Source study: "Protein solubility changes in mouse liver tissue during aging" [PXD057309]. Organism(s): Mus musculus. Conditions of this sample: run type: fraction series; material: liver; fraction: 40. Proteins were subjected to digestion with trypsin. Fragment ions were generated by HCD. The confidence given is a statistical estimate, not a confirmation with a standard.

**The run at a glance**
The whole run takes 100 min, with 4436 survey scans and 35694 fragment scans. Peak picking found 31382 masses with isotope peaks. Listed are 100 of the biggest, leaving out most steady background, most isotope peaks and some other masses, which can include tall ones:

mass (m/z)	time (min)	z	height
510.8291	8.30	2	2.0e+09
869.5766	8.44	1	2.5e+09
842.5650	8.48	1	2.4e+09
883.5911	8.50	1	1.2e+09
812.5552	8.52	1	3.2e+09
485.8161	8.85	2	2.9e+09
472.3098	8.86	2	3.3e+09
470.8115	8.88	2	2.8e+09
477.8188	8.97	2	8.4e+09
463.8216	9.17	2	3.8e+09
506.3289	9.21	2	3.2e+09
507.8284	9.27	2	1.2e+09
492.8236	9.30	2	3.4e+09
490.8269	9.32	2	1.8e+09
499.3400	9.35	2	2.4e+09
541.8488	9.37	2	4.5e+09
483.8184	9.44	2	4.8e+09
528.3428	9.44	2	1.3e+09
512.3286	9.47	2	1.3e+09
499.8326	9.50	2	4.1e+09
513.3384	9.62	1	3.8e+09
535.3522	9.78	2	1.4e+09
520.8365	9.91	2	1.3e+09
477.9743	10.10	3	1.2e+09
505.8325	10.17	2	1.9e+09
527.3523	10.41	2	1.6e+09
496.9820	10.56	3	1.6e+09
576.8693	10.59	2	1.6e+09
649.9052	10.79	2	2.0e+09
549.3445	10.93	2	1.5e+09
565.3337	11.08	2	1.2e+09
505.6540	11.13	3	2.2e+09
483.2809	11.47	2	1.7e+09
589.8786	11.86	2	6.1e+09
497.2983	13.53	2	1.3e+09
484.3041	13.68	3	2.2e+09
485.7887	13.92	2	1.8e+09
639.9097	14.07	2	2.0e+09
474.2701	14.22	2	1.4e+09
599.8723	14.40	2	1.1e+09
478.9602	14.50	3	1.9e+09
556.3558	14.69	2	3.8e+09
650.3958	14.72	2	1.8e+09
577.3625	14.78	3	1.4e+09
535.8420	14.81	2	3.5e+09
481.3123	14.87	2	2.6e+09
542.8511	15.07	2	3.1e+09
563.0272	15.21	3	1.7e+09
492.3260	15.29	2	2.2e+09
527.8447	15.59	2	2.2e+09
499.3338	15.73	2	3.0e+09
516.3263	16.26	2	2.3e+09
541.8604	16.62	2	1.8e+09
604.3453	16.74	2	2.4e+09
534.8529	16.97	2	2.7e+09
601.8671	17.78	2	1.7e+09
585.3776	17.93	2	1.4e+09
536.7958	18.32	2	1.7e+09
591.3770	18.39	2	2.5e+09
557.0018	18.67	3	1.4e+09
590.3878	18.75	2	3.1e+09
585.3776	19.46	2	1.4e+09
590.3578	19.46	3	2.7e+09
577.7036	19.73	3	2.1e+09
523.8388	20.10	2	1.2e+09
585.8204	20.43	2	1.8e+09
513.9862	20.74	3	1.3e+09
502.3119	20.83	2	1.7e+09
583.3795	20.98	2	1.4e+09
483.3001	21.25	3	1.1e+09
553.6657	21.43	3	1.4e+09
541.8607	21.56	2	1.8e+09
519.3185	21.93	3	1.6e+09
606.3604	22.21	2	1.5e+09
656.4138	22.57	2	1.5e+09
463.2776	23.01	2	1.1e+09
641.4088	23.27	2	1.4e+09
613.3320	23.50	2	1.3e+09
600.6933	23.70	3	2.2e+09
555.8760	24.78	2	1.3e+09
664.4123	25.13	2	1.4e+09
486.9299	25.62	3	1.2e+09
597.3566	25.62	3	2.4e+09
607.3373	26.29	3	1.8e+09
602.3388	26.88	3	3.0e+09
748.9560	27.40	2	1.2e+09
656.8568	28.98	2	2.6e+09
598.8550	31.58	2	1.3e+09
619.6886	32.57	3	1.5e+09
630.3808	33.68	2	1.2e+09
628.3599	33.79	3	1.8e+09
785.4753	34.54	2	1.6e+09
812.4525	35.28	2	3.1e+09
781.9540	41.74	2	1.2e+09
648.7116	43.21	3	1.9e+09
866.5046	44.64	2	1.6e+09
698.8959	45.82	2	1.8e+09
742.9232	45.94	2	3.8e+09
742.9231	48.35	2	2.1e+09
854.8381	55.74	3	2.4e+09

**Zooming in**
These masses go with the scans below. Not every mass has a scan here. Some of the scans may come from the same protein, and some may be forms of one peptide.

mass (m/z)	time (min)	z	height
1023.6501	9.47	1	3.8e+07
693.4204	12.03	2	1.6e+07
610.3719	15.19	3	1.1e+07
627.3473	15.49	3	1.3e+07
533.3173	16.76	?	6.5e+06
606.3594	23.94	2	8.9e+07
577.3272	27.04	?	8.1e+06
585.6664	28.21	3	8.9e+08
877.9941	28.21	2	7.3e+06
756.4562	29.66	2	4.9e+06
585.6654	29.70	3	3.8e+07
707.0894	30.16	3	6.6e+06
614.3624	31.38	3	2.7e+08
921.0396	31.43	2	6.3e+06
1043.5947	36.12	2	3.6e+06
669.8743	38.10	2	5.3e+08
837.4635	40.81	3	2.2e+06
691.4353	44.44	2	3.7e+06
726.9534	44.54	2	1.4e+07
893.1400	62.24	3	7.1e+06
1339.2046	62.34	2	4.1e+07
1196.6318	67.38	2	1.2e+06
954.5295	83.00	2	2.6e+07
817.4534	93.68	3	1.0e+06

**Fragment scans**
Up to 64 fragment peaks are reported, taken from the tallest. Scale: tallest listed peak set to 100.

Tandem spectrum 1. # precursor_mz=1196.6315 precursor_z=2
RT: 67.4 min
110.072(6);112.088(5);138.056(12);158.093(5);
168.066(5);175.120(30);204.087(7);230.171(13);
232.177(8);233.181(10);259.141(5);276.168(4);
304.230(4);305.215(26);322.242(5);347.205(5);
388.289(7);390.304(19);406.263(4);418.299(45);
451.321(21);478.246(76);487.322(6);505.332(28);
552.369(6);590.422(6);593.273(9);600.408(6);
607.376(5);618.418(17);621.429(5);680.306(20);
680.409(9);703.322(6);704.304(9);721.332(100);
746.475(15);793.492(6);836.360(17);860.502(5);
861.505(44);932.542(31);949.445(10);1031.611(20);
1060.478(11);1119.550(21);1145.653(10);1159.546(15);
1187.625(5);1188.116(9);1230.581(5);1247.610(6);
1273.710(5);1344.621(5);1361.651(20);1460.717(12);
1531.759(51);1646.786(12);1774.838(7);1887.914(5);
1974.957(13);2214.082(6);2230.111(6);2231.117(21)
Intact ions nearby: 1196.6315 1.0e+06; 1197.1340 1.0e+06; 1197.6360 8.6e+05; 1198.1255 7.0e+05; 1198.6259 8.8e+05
Explained peaks: y1 175.120, y2 276.168, y3 347.205, y4 478.246, y5 593.273, y6 721.332, y7 836.360, y8 949.445, y10 1119.550, y11 1247.610, y12 1361.651, y13 1460.717, y14 1531.759, y15 1646.786, y16 1774.838, y17 1887.914, y18 1974.957, b1 418.299, b2 505.332, b3 618.418, b4 746.475, b5 861.505, b6 932.542, b7 1031.611, b8 1145.653, b9 1273.710, y1-NH3 158.093, y2-NH3 259.141, y6-H2O 703.322, y6-NH3 704.304, y11-NH3 1230.581, y12-NH3 1344.621, b2-H2O 487.322, b3-H2O 600.408, a1 390.304, a3 590.422, p-H2O++ 1187.625, p-NH3++ 1188.116, Imm-R-NH3 112.088, whole tag 305.215
Candidate peptides:
1. [TMTpro]-LSLQDAVNQGLIDQDMATR: 99%

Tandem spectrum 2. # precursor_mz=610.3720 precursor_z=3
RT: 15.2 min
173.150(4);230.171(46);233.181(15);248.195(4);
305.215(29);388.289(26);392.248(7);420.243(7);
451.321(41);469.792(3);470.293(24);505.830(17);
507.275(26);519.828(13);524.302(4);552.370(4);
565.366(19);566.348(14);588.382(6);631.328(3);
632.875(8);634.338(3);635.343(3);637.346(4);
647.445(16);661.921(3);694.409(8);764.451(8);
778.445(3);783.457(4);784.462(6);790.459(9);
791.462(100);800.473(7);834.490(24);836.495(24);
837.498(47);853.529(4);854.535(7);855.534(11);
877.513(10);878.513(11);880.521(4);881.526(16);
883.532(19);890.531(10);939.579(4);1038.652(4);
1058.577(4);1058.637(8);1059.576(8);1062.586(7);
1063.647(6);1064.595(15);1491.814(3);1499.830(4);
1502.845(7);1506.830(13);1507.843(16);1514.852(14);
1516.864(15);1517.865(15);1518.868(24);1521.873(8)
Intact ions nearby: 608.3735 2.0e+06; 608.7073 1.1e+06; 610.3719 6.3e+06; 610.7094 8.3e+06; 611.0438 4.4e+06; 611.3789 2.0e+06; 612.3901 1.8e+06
Explained peaks: y1 451.321, y2 565.366, y3 694.409, y4 791.462, y5 890.531, y6++ 661.921, b1 392.248, b2 507.275, b3 939.579, b3++ 470.293, b4 1038.652, b4++ 519.828, b6++ 632.875, whole tag 305.215
Candidate peptides:
1. [TMTpro]-SDK[TMTpro]VPENK[TMTpro]: 99%

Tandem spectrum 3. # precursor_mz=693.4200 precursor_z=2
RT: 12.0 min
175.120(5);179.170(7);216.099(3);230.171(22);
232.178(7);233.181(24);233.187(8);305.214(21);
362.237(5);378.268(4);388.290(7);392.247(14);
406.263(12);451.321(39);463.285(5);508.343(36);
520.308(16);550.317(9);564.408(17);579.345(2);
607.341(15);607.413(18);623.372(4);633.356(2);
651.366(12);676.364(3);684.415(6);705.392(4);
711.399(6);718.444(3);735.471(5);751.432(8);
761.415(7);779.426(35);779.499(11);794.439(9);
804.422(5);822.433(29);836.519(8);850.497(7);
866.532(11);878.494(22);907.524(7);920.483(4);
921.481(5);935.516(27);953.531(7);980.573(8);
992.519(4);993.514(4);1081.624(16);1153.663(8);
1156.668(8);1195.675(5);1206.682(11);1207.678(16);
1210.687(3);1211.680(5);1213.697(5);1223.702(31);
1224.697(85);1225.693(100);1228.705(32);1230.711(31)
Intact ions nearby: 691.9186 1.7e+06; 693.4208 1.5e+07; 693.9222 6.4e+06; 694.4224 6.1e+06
Explained peaks: y1 451.321, y2 564.408, y4 779.499, y5 866.532, b1 392.247, b2 520.308, b3 607.341, b5 822.433, b6 935.516, b4-H2O 676.364, b5-H2O 804.422, a3 579.345, a5 794.439, a6 907.524, p-H2O++ 684.415, whole tag 305.214
Candidate peptides:
1. [TMTpro]-SQSSQLK[TMTpro]: 95%

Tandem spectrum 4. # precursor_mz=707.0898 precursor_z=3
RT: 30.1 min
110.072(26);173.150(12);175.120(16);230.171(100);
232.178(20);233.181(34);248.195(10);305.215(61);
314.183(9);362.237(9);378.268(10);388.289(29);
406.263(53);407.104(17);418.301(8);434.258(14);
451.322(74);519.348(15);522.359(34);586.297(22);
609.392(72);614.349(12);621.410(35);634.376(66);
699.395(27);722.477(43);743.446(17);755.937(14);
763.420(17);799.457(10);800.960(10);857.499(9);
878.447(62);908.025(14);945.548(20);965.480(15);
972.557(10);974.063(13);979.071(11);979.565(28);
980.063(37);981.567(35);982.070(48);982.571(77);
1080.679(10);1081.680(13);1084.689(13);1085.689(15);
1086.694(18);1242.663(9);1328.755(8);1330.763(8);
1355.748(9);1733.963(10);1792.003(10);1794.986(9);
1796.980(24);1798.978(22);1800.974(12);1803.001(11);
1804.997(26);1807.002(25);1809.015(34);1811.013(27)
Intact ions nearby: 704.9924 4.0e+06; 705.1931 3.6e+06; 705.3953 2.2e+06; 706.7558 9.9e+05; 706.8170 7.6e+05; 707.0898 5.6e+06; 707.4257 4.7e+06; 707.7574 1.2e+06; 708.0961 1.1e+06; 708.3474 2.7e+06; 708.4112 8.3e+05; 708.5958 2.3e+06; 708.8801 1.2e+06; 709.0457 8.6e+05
Explained peaks: y1 451.322, y2 522.359, y3 609.392, y4 722.477, y6++ 621.410, y8++ 743.446, y9++ 800.960, y10++ 857.499, b1 406.263, b2 519.348, b3 634.376, b4 763.420, b5 878.447, b6 965.480, b7++ 699.395, b8++ 755.937, b9++ 799.457, a1 378.268, whole tag 305.215
Candidate peptides:
1. [TMTpro]-TIDEDSK[TMTpro]LSAK[TMTpro]: 99%

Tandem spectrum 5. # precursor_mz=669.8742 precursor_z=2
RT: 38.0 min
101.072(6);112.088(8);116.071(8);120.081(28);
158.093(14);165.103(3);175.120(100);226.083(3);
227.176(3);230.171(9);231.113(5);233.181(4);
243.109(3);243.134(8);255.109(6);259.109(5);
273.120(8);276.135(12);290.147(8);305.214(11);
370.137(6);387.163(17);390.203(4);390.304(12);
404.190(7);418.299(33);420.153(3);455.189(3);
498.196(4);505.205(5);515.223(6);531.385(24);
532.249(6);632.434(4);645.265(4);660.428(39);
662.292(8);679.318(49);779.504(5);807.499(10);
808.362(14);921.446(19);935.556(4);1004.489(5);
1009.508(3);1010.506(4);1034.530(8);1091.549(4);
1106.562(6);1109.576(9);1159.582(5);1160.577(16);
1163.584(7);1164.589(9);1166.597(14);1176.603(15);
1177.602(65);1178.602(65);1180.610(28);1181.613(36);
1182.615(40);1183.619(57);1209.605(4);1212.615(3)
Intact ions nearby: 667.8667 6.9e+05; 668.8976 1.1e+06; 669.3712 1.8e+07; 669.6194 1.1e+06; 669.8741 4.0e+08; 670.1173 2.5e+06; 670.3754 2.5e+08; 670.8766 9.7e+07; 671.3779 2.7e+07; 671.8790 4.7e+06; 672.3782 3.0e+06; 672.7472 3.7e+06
Explained peaks: y1 175.120, y2 290.147, y3 404.190, y4 532.249, y5 679.318, y6 808.362, y7 921.446, b1 418.299, b2 531.385, b3 660.428, b4 807.499, b5 935.556, y1-NH3 158.093, y2-NH3 273.120, y3-NH3 387.163, y4-NH3 515.223, y5-NH3 662.292, a1 390.304, a3 632.434, a4 779.504, internal QN 243.109, internal LE 243.134, internal FQ 276.135, internal LEF 390.203, internal FQND 505.205, Imm-Q 101.072, Imm-R-NH3 112.088, Imm-F 120.081, whole tag 305.214
Candidate peptides:
1. [TMTpro]-LLEFQNDR: 99%

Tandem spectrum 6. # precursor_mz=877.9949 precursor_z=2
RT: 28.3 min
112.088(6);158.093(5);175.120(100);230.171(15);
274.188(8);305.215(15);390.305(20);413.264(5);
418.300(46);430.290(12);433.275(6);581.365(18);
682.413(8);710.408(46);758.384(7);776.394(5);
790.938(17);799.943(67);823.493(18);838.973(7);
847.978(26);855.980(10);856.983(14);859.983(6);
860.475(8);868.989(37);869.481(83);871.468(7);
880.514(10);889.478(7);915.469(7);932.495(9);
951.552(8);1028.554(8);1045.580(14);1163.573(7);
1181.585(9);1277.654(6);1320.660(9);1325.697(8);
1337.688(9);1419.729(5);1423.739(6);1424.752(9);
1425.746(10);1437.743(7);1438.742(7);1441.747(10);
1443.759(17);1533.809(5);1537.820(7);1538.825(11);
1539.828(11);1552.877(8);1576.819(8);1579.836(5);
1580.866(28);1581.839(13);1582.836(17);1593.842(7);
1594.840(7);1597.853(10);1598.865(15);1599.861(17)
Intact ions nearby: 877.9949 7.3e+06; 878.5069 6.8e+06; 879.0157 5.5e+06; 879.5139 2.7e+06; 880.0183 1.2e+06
Explained peaks: y1 175.120, y3 430.290, y9 932.495, y10 1045.580, y12 1337.688, b1 418.300, b2 581.365, b3 710.408, b4 823.493, b5 880.514, b6 951.552, b10 1325.697, b12 1580.866, b12++ 790.938, y1-NH3 158.093, y3-NH3 413.264, y9-NH3 915.469, y10-NH3 1028.554, y12-NH3 1320.660, a1 390.305, a3 682.413, a12 1552.877, p-H2O++ 868.989, p-NH3++ 869.481, Imm-R-NH3 112.088, whole tag 305.215
Candidate peptides:
1. [TMTpro]-LYEIGAGTSEVRR: 99%

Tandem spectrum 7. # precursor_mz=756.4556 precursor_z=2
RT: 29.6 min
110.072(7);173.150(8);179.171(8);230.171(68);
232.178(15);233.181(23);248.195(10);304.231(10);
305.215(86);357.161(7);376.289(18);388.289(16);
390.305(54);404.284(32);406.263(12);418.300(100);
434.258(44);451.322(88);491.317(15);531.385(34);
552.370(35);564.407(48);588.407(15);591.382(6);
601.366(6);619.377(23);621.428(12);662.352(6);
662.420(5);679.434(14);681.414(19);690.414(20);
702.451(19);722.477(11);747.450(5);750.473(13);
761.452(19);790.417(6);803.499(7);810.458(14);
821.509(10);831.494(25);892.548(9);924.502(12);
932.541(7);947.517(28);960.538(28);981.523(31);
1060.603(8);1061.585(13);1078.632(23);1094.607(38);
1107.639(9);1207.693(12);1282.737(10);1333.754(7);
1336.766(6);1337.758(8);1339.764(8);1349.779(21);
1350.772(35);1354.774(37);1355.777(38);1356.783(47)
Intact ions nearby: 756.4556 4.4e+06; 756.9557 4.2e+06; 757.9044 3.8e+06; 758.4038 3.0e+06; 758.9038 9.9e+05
Explained peaks: y1 451.322, y2 552.370, y3 681.414, y4 810.458, y5 924.502, y6 981.523, y7 1094.607, b1 418.300, b2 531.385, b3 588.407, b4 702.451, b5 831.494, b6 960.538, b7 1061.585, a1 390.305, a5 803.499, a6 932.541, p-H2O++ 747.450, whole tag 305.215
Candidate peptides:
1. [TMTpro]-ILGNEETK[TMTpro]: 99%
Further peaks fit a co-eluting peptide: [TMTpro]-VSQAAADLK[TMTpro] (2+, m/z 755.96): b2 491.317, y2 564.407, b3 619.377, y3 679.434, b4 690.414, y4 750.473, b5 761.452, y5 821.509, y6 892.548, b7 947.517, b8 1060.603, y8 1107.639

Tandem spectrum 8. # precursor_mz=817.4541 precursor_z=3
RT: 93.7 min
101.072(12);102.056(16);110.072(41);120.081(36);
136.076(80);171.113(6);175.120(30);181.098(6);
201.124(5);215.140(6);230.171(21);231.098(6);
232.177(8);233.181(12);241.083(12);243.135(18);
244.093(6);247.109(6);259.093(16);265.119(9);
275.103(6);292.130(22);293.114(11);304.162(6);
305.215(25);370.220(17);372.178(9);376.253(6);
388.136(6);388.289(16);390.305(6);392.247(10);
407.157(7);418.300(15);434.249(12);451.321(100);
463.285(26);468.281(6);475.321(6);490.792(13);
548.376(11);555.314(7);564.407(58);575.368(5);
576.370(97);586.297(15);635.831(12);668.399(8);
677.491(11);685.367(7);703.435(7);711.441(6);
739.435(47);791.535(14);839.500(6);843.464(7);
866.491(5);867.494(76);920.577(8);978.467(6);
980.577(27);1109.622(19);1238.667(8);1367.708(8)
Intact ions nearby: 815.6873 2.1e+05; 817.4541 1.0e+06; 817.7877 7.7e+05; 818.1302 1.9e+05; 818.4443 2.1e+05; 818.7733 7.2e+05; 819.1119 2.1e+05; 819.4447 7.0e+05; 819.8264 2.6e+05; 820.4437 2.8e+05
Explained peaks: y1 451.321, y2 564.407, y3 677.491, y4 791.535, y5 920.577, b1 392.247, b2 463.285, b3 576.370, b4 739.435, b5 867.494, b6 980.577, b7 1109.622, b8 1238.667, b9 1367.708, a3 548.376, a4 711.441, a5 839.500, internal LE-CO 215.140, internal EE-CO 231.098, internal EE-H2O 241.083, internal LE 243.135, internal EN 244.093, internal EE 259.093, internal EY-CO 265.119, internal EY-H2O 275.103, internal YQ 292.130, internal EY 293.114, internal LEE 372.178, internal EEE 388.136, internal YEN 407.157, Imm-Q 101.072, Imm-E 102.056, Imm-Y 136.076, whole tag 305.215
Candidate peptides:
1. [TMTpro]-SAIYQLEEEYENLLK[TMTpro]: 99%

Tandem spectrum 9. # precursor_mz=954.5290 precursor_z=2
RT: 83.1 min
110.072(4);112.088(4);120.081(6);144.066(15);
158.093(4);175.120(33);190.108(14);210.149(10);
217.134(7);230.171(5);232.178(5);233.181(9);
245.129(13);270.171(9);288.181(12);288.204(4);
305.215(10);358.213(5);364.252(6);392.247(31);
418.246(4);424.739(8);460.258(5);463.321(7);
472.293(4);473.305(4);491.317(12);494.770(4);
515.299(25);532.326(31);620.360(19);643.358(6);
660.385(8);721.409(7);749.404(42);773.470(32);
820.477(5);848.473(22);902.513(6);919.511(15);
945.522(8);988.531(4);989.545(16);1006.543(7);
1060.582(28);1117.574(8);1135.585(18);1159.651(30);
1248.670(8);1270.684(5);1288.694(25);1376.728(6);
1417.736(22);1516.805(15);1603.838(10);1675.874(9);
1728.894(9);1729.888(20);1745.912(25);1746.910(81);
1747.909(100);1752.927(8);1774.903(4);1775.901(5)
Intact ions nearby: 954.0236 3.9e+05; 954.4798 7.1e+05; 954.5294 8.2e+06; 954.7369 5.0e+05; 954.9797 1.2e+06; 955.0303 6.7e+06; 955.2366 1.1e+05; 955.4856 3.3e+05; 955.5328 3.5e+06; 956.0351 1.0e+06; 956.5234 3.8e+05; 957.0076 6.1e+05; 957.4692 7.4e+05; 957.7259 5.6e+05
Explained peaks: y1 175.120, y2 288.204, y4 532.326, y5 660.385, y6 773.470, y7 902.513, y8 989.545, y9 1060.582, y10 1159.651, y11 1288.694, y12 1417.736, y13 1516.805, b1 392.247, b2 491.317, b3 620.360, b4 749.404, b5 848.473, b6 919.511, b7 1006.543, b8 1135.585, b9 1248.670, b10 1376.728, y1-NH3 158.093, y3-NH3 418.246, y4-NH3 515.299, y5-NH3 643.358, y11-H2O 1270.684, b2-H2O 473.305, b7-H2O 988.531, b8-H2O 1117.574, a1 364.252, a2 463.321, a4 721.409, a5 820.477, p-H2O++ 945.522, internal PF-CO 217.134, internal PF 245.129, internal PFL 358.213, Imm-R-NH3 112.088, Imm-F 120.081, whole tag 305.215
Candidate peptides:
1. [TMTpro]-SVEEVASEIQPFLR: 99%

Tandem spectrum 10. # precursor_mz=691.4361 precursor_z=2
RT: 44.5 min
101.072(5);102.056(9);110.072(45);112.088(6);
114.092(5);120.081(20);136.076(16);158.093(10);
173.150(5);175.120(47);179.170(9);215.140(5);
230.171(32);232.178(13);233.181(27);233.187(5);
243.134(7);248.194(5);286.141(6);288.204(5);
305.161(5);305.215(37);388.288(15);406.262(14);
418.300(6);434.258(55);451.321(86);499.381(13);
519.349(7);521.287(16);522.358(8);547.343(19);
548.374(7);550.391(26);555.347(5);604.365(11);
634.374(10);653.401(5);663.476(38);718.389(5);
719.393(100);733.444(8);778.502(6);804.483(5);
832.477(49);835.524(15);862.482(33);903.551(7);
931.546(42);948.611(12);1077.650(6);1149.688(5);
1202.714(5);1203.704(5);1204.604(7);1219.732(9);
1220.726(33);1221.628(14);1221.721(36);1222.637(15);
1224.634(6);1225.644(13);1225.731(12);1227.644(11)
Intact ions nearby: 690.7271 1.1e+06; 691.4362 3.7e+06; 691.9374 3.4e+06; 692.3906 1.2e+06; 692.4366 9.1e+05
Explained peaks: y1 451.321, y2 550.391, y3 663.476, y4 778.502, y5 835.524, y6 948.611, b1 434.258, b2 547.343, b3 604.365, b4 719.393, b5 832.477, b6 931.546, a1 406.262, a2 519.349, a5 804.483, a6 903.551, internal LGD 286.141, Imm-E 102.056, whole tag 305.215
Candidate peptides:
1. [TMTpro]-ELGDLVK[TMTpro]: 99%
Further peaks fit a co-eluting peptide: [TMTpro]-TDLVEQAFR (2+, m/z 691.89): y1 175.120, y4 521.287, b3 634.374, b4 733.444, b5 862.482

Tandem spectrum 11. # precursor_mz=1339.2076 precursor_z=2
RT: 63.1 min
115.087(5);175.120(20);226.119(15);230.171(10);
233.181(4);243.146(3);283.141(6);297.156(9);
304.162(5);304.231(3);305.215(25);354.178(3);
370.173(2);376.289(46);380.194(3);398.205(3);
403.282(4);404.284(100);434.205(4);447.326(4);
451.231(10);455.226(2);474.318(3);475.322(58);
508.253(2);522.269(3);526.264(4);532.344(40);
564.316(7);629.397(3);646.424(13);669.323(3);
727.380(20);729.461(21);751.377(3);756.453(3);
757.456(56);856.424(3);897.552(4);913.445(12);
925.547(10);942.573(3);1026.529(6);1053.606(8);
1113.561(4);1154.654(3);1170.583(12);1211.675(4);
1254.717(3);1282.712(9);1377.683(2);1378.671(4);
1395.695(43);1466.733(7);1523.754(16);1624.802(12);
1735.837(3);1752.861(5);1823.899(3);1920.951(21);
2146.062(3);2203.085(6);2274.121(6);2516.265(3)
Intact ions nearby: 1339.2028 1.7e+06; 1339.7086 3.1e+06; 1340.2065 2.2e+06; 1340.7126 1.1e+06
Explained peaks: y1 175.120, y2 304.162, y3 451.231, y4 564.316, y5 727.380, y6 856.424, y7 913.445, y8 1026.529, y9 1113.561, y10 1170.583, y12 1395.695, y13 1466.733, y14 1523.754, y15 1624.802, y16 1752.861, y17 1823.899, y18 1920.951, y20 2146.062, y21 2203.085, y22 2274.121, b1 404.284, b2 475.322, b3 532.344, b4 629.397, b5 757.456, b7 925.547, b8 1053.606, b9 1154.654, b10 1211.675, b11 1282.712, y3-NH3 434.205, y12-H2O 1377.683, y12-NH3 1378.671, y16-NH3 1735.837, a1 376.289, a2 447.326, a5 729.461, a7 897.552, a11 1254.717, internal PQ 226.119, internal GPQ 283.141, internal QPA 297.156, internal AGPQ 354.178, internal PQGS 370.173, internal GPQP 380.194, internal PAQT 398.205, internal PAQTG 455.226, internal PQPAQ 522.269, internal PAQTGA 526.264, whole tag 305.215
Candidate peptides:
1. [TMTpro]-VAGPQPAQTGAPQGSLGEYLFER: 99%

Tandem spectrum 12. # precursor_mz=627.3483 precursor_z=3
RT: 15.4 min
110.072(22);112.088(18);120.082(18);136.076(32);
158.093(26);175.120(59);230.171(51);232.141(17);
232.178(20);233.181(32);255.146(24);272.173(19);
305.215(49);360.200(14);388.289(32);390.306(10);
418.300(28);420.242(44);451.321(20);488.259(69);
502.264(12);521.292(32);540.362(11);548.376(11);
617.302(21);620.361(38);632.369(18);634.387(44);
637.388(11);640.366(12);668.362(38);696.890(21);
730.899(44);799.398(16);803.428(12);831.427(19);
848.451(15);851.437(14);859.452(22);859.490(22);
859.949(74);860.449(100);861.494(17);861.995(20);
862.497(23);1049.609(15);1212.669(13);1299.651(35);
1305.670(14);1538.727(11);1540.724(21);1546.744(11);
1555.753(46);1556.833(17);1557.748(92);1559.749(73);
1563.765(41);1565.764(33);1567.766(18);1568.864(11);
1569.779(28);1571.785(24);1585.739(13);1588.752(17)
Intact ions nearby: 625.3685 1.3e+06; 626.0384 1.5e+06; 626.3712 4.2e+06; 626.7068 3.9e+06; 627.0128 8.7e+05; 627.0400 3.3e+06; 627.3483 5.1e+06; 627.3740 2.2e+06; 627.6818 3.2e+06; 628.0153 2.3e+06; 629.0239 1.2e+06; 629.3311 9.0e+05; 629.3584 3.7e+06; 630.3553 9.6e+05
Explained peaks: y1 175.120, y2 232.141, y3 360.200, y4 488.259, y5 617.302, y6 1049.609, y7 1212.669, y9++ 730.899, b1 420.242, b2 521.292, b3 668.362, b4 831.427, b5++ 632.369, b6++ 696.890, y1-NH3 158.093, a3 640.366, a4 803.428, Imm-R-NH3 112.088, Imm-F 120.082, Imm-Y 136.076, whole tag 305.215
Candidate peptides:
1. [TMTpro]-DTFYK[TMTpro]EQQGR: 99%

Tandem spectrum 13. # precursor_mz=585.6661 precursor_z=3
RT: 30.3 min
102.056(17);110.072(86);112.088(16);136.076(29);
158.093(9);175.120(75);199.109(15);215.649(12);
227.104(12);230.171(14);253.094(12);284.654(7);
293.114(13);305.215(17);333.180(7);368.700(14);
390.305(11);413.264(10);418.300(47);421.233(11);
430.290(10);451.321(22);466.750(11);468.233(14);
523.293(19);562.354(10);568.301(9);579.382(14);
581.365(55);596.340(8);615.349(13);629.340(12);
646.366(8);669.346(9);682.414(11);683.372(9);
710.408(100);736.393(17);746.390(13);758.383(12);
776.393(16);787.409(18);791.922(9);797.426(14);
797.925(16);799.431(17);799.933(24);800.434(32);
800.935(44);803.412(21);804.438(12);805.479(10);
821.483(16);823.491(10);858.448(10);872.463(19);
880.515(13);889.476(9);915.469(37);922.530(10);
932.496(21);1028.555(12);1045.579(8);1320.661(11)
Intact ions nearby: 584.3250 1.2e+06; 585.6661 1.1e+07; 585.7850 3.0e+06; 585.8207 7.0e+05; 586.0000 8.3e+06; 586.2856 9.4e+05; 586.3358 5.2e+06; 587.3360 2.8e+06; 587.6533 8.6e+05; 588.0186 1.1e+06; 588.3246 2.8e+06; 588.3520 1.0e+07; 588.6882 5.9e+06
The same neutral mass as scan 6, at another charge, but 2 min later. Recurring here: scan 6's b2, b3, b4, b5, y1, y3, y9 and y10.
Explained peaks: y1 175.120, y3 430.290, y3++ 215.649, y5 646.366, y7 804.438, y9 932.496, y9++ 466.750, y10 1045.579, y10++ 523.293, y12++ 669.346, b1 418.300, b2 581.365, b3 710.408, b4 823.491, b5 880.515, y1-NH3 158.093, y3-NH3 413.264, y5-NH3 629.340, y7-NH3 787.409, y8-NH3 858.448, y9-NH3 915.469, y10-NH3 1028.555, y12-NH3 1320.661, b4-H2O 805.479, a1 390.305, a3 682.414, internal YE 293.114, Imm-E 102.056, Imm-R-NH3 112.088, Imm-Y 136.076, whole tag 305.215
Candidate peptides:
1. [TMTpro]-LYEIGAGTSEVRR: 99%

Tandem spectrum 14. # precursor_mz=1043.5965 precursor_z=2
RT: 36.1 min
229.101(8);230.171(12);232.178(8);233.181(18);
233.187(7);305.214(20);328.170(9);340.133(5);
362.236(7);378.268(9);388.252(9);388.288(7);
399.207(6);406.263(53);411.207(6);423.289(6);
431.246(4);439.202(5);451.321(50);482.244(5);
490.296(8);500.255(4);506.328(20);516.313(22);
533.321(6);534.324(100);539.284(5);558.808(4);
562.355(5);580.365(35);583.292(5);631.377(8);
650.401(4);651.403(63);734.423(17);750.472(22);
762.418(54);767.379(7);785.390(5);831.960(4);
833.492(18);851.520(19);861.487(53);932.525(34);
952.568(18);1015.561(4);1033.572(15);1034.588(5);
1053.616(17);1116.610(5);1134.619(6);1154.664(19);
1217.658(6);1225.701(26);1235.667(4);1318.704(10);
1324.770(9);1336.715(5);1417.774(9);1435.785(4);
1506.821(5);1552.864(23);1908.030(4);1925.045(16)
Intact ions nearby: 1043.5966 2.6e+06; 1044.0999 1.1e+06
Explained peaks: y1 451.321, y2 580.365, y3 651.403, y4 750.472, y5 851.520, y6 952.568, y7 1053.616, y8 1154.664, y9 1225.701, y10 1324.770, y12 1552.864, b1 406.263, b2 534.324, b3 631.377, b4 762.418, b5 861.487, b6 932.525, b7 1033.572, b8 1134.619, b9 1235.667, b10 1336.715, b11 1435.785, b12 1506.821, y2-H2O 562.355, y13-H2O++ 831.960, b2-H2O 516.313, b7-H2O 1015.561, b8-H2O 1116.610, b9-H2O 1217.658, b10-H2O 1318.704, b11-H2O 1417.774, a1 378.268, a2 506.328, a4 734.423, a5 833.492, p-H2O++ 1034.588, internal PM 229.101, internal PMV 328.170, internal PMVA 399.207, internal PMVAT 500.255, whole tag 305.214
Candidate peptides:
1. [TMTpro]-TQPMVATTTTVAEK[TMTpro]: 99%

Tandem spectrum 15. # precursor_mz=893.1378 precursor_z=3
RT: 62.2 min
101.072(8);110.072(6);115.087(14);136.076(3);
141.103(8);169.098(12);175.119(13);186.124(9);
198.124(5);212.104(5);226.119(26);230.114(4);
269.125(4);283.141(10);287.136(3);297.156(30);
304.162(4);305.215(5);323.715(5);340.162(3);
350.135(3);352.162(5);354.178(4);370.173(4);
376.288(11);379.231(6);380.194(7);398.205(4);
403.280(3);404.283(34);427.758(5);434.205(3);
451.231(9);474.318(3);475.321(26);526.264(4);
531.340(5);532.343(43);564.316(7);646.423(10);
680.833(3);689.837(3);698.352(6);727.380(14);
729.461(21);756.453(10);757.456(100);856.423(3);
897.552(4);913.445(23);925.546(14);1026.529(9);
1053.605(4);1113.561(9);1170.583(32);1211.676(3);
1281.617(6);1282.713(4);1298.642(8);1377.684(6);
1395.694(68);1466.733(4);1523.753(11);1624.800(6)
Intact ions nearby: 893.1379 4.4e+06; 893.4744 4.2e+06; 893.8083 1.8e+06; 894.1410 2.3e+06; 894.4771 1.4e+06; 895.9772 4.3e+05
The same neutral mass as scan 11, in a different charge state. Recurring here: that scan's y7, y8, y9, y10, y12, y13, y14 and y15.
Explained peaks: y1 175.119, y2 304.162, y3 451.231, y3++ 226.119, y4 564.316, y5 727.380, y6 856.423, y7 913.445, y8 1026.529, y9 1113.561, y10 1170.583, y11 1298.642, y12 1395.694, y12++ 698.352, y13 1466.733, y14 1523.753, y15 1624.800, b1 404.283, b2 475.321, b3 532.343, b5 757.456, b7 925.546, b8 1053.605, b10 1211.676, b11 1282.713, y2-NH3 287.136, y3-NH3 434.205, y11-NH3 1281.617, y12-H2O 1377.684, y12-NH3++ 689.837, a1 376.288, a5 729.461, a7 897.552, internal PA-CO 141.103, internal PA 169.098, internal QT-H2O 212.104, internal QT 230.114, internal GPQ 283.141, internal QPA 297.156, internal GEY 350.135, internal AGPQ 354.178, internal PQGS 370.173, internal GPQP 380.194, internal PAQT 398.205, internal PAQTGA 526.264, Imm-Q 101.072, Imm-Y 136.076, whole tag 305.215
Candidate peptides:
1. [TMTpro]-VAGPQPAQTGAPQGSLGEYLFER: 99%

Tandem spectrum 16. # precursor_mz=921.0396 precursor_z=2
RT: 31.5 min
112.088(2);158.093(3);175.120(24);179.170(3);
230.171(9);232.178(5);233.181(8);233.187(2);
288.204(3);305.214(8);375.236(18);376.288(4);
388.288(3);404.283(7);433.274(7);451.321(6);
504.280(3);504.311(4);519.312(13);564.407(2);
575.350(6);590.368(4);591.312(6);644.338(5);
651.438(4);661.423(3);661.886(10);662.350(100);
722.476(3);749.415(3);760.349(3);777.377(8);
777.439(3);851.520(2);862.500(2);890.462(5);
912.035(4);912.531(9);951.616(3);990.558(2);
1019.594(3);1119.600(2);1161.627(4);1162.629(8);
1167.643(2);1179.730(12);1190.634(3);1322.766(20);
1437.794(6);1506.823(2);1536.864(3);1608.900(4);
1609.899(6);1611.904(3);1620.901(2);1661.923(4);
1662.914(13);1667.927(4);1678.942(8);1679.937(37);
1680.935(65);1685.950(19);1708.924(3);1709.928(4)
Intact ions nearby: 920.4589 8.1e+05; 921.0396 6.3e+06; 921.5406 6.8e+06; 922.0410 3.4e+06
Explained peaks: y1 175.120, y2 288.204, y3 375.236, y4 504.280, y5 591.312, y6 662.350, y7 777.377, y8 890.462, y9 1322.766, y9++ 661.886, y10 1437.794, b1 404.283, b2 519.312, b3 951.616, b5 1179.730, b5++ 590.368, b9++ 777.439, y1-NH3 158.093, y6-H2O 644.338, y7-NH3 760.349, a1 376.288, p-H2O++ 912.035, p-NH3++ 912.531, internal DK[TMTpro]L 661.423, Imm-R-NH3 112.088, whole tag 305.214
Candidate peptides:
1. [TMTpro]-VDK[TMTpro]LDASESLR: 99%

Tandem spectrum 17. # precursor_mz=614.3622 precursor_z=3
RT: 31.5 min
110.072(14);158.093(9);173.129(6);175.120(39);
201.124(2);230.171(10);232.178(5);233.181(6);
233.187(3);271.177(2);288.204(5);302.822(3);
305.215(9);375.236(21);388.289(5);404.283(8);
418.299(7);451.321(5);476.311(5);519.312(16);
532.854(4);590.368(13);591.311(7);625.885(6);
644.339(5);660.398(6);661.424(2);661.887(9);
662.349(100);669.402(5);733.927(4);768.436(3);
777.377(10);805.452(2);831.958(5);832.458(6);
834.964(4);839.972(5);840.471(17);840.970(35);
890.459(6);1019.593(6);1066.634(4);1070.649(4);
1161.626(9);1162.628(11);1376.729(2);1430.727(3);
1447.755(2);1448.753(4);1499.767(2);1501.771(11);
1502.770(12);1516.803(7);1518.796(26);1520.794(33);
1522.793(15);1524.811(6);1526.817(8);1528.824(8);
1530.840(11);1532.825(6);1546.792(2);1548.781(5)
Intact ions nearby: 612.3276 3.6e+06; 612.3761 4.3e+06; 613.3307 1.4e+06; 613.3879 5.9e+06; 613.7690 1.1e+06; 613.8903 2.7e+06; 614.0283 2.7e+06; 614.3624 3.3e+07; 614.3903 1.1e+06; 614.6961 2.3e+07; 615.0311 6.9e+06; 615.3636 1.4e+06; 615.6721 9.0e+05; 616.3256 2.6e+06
The same neutral mass as scan 16, in a different charge state and at about the same time. The peaks in common include that scan's y1, y2, y3, y5, y6, y7, y8 and y9++.
Explained peaks: y1 175.120, y2 288.204, y3 375.236, y5 591.311, y6 662.349, y7 777.377, y8 890.459, y9++ 661.887, b1 404.283, b2 519.312, b3++ 476.311, b4++ 532.854, b5++ 590.368, b6++ 625.885, b7++ 669.402, b8++ 733.927, y1-NH3 158.093, y2-NH3 271.177, y6-H2O 644.339, b7-H2O++ 660.398, b9-H2O++ 768.436, internal SL-CO 173.129, internal SL 201.124, internal DK[TMTpro]L 661.424, whole tag 305.215
Candidate peptides:
1. [TMTpro]-VDK[TMTpro]LDASESLR: 99%

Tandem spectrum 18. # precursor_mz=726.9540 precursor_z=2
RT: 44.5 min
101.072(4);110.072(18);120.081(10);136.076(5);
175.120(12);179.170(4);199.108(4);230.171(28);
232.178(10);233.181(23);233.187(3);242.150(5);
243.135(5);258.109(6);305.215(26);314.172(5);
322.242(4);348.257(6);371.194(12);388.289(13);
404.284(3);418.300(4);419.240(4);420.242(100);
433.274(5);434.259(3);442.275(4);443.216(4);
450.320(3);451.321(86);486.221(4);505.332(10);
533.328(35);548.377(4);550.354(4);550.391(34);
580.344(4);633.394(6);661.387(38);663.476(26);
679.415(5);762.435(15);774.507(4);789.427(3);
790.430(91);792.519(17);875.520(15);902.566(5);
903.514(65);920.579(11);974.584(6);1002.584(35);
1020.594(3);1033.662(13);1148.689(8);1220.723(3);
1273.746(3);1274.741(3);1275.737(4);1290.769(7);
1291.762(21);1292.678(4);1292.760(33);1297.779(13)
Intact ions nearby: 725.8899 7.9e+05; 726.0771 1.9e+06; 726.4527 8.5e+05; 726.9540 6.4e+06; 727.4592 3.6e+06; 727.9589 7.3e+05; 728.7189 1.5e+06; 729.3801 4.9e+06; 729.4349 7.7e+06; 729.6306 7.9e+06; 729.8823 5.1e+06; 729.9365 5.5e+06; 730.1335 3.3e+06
Explained peaks: y1 451.321, y2 550.391, y3 663.476, y4 792.519, y5 920.579, y6 1033.662, b1 420.242, b2 533.328, b3 661.387, b4 790.430, b5 903.514, b6 1002.584, y4-H2O 774.507, y5-H2O 902.566, a2 505.332, a3 633.394, a4 762.435, a5 875.520, a6 974.584, internal IQ 242.150, internal EL 243.135, internal QE 258.109, internal IQE 371.194, Imm-Q 101.072, whole tag 305.215
Candidate peptides:
1. [TMTpro]-DIQELVK[TMTpro]: 99%

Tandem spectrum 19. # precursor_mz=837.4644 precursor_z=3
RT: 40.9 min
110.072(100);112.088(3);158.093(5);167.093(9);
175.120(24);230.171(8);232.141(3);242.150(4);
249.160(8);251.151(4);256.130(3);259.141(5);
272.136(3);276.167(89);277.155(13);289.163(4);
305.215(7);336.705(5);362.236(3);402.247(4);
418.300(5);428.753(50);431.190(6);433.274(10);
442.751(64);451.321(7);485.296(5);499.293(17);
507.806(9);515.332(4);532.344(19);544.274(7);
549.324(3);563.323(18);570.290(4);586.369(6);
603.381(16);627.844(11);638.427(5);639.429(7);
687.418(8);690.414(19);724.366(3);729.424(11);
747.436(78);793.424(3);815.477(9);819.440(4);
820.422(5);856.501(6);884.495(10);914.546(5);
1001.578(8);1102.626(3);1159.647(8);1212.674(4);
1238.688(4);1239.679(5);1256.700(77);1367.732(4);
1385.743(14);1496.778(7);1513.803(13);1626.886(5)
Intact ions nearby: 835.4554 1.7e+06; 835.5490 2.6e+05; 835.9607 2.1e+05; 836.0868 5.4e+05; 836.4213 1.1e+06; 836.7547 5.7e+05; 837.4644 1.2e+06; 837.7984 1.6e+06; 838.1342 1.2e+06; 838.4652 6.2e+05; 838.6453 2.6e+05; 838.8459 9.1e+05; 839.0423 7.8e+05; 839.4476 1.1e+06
Explained peaks: y1 175.120, y2 289.163, y3 402.247, y4 515.332, y5 586.369, y6 687.418, y7 815.477, y8 914.546, y9 1001.578, y10 1102.626, y11 1159.647, y12 1256.700, y13 1385.743, y14 1513.803, y15 1626.886, b1 362.236, b2 433.274, b3 532.344, b4 603.381, b5 690.414, b6 747.436, b7 884.495, b7++ 442.751, b8++ 499.293, b9++ 563.323, b10++ 627.844, y1-NH3 158.093, y2-NH3 272.136, y12-H2O 1238.688, y12-NH3 1239.679, y13-H2O 1367.732, y14-NH3 1496.778, b6-H2O 729.424, a7 856.501, internal LQ 242.150, internal HL 251.151, internal PGT 256.130, internal PGTSVQ 570.290, Imm-H 110.072, Imm-R-NH3 112.088, whole tag 305.215
Candidate peptides:
1. [TMTpro]-GAVASGHLQEPGTSVQTALLNR: 99%

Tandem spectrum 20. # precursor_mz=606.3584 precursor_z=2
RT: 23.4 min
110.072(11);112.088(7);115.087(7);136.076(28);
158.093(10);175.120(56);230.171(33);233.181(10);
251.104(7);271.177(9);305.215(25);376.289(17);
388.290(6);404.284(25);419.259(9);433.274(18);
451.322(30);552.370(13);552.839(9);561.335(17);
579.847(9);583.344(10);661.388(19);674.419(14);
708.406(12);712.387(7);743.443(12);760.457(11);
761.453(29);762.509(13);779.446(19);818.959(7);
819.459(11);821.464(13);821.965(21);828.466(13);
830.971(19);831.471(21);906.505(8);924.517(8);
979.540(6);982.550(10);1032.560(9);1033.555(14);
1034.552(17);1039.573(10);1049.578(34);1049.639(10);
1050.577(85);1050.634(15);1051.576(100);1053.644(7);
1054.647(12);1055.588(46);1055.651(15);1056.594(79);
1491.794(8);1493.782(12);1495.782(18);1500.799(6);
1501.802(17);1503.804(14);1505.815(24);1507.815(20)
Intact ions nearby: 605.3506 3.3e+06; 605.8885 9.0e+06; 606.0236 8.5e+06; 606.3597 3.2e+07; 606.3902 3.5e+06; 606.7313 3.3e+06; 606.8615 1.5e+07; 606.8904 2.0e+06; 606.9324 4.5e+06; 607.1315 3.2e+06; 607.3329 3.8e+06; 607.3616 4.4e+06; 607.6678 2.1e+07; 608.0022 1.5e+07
Explained peaks: y1 175.120, y6 708.406, y7 779.446, b1 433.274, b3 561.335, b4 674.419, b5 761.453, b6 924.517, y1-NH3 158.093, y2-NH3 271.177, b5-H2O 743.443, b6-H2O 906.505, Imm-R-NH3 112.088, Imm-Y 136.076, whole tag 305.215
Candidate peptides:
1. [TMTpro]-QAGLSYIR: 99%

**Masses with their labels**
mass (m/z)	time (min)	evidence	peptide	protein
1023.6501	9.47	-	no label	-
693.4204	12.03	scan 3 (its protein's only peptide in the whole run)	[TMTpro]-SQSSQLK[TMTpro]	Semg1 (rests on one peptide)
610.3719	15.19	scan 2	[TMTpro]-SDK[TMTpro]VPENK[TMTpro]	Copg2 (or a close relative)
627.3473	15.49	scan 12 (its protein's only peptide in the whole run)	[TMTpro]-DTFYK[TMTpro]EQQGR	Chchd6 (rests on one peptide)
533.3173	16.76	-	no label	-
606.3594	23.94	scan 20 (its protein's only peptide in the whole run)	[TMTpro]-QAGLSYIR	Atp5f1e (rests on one peptide)
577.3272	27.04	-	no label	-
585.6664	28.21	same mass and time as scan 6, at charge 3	[TMTpro]-LYEIGAGTSEVRR	Ivd
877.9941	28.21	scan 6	[TMTpro]-LYEIGAGTSEVRR	Ivd
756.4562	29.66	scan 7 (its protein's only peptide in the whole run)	[TMTpro]-ILGNEETK[TMTpro]	Dnajc24 (rests on one peptide)
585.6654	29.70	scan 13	[TMTpro]-LYEIGAGTSEVRR	Ivd
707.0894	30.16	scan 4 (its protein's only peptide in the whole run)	[TMTpro]-TIDEDSK[TMTpro]LSAK[TMTpro]	Depdc7 (rests on one peptide)
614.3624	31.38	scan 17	[TMTpro]-VDK[TMTpro]LDASESLR	Cltc
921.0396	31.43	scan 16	[TMTpro]-VDK[TMTpro]LDASESLR	Cltc
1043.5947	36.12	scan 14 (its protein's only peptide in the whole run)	[TMTpro]-TQPMVATTTTVAEK[TMTpro]	Mecp2 (rests on one peptide)
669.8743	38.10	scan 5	[TMTpro]-LLEFQNDR	Ftl1
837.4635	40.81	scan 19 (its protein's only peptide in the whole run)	[TMTpro]-GAVASGHLQEPGTSVQTALLNR	Aftph (rests on one peptide)
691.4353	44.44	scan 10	[TMTpro]-ELGDLVK[TMTpro]	Cltc (or a close relative)
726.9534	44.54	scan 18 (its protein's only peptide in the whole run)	[TMTpro]-DIQELVK[TMTpro]	Cd1d1 (or a close relative) (rests on one peptide)
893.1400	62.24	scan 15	[TMTpro]-VAGPQPAQTGAPQGSLGEYLFER	Ftl1
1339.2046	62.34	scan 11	[TMTpro]-VAGPQPAQTGAPQGSLGEYLFER	Ftl1
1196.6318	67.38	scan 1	[TMTpro]-LSLQDAVNQGLIDQDMATR	Dsp
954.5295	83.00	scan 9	[TMTpro]-SVEEVASEIQPFLR	Dsp
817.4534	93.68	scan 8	[TMTpro]-SAIYQLEEEYENLLK[TMTpro]	Dsp

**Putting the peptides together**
- Scans 1, 8 and 9: 3 peptides of Desmoplakin (Dsp, E9Q557). These scans cover residues 258-272, 2012-2025 and 2681-2699 of its 2883 residues.
- Scans 5, 11 and 15: 2 peptides of Ferritin light chain 1 (Ftl1, P29391). These scans cover residues 66-73 and 155-177 of its 183 residues.
- Scans 10, 16 and 17: 2 peptides of Clathrin heavy chain 1 (Cltc, Q68FD5). These scans cover residues 462-468 and 1610-1620 of its 1675 residues. 1 of the peptides could also come from a close relative.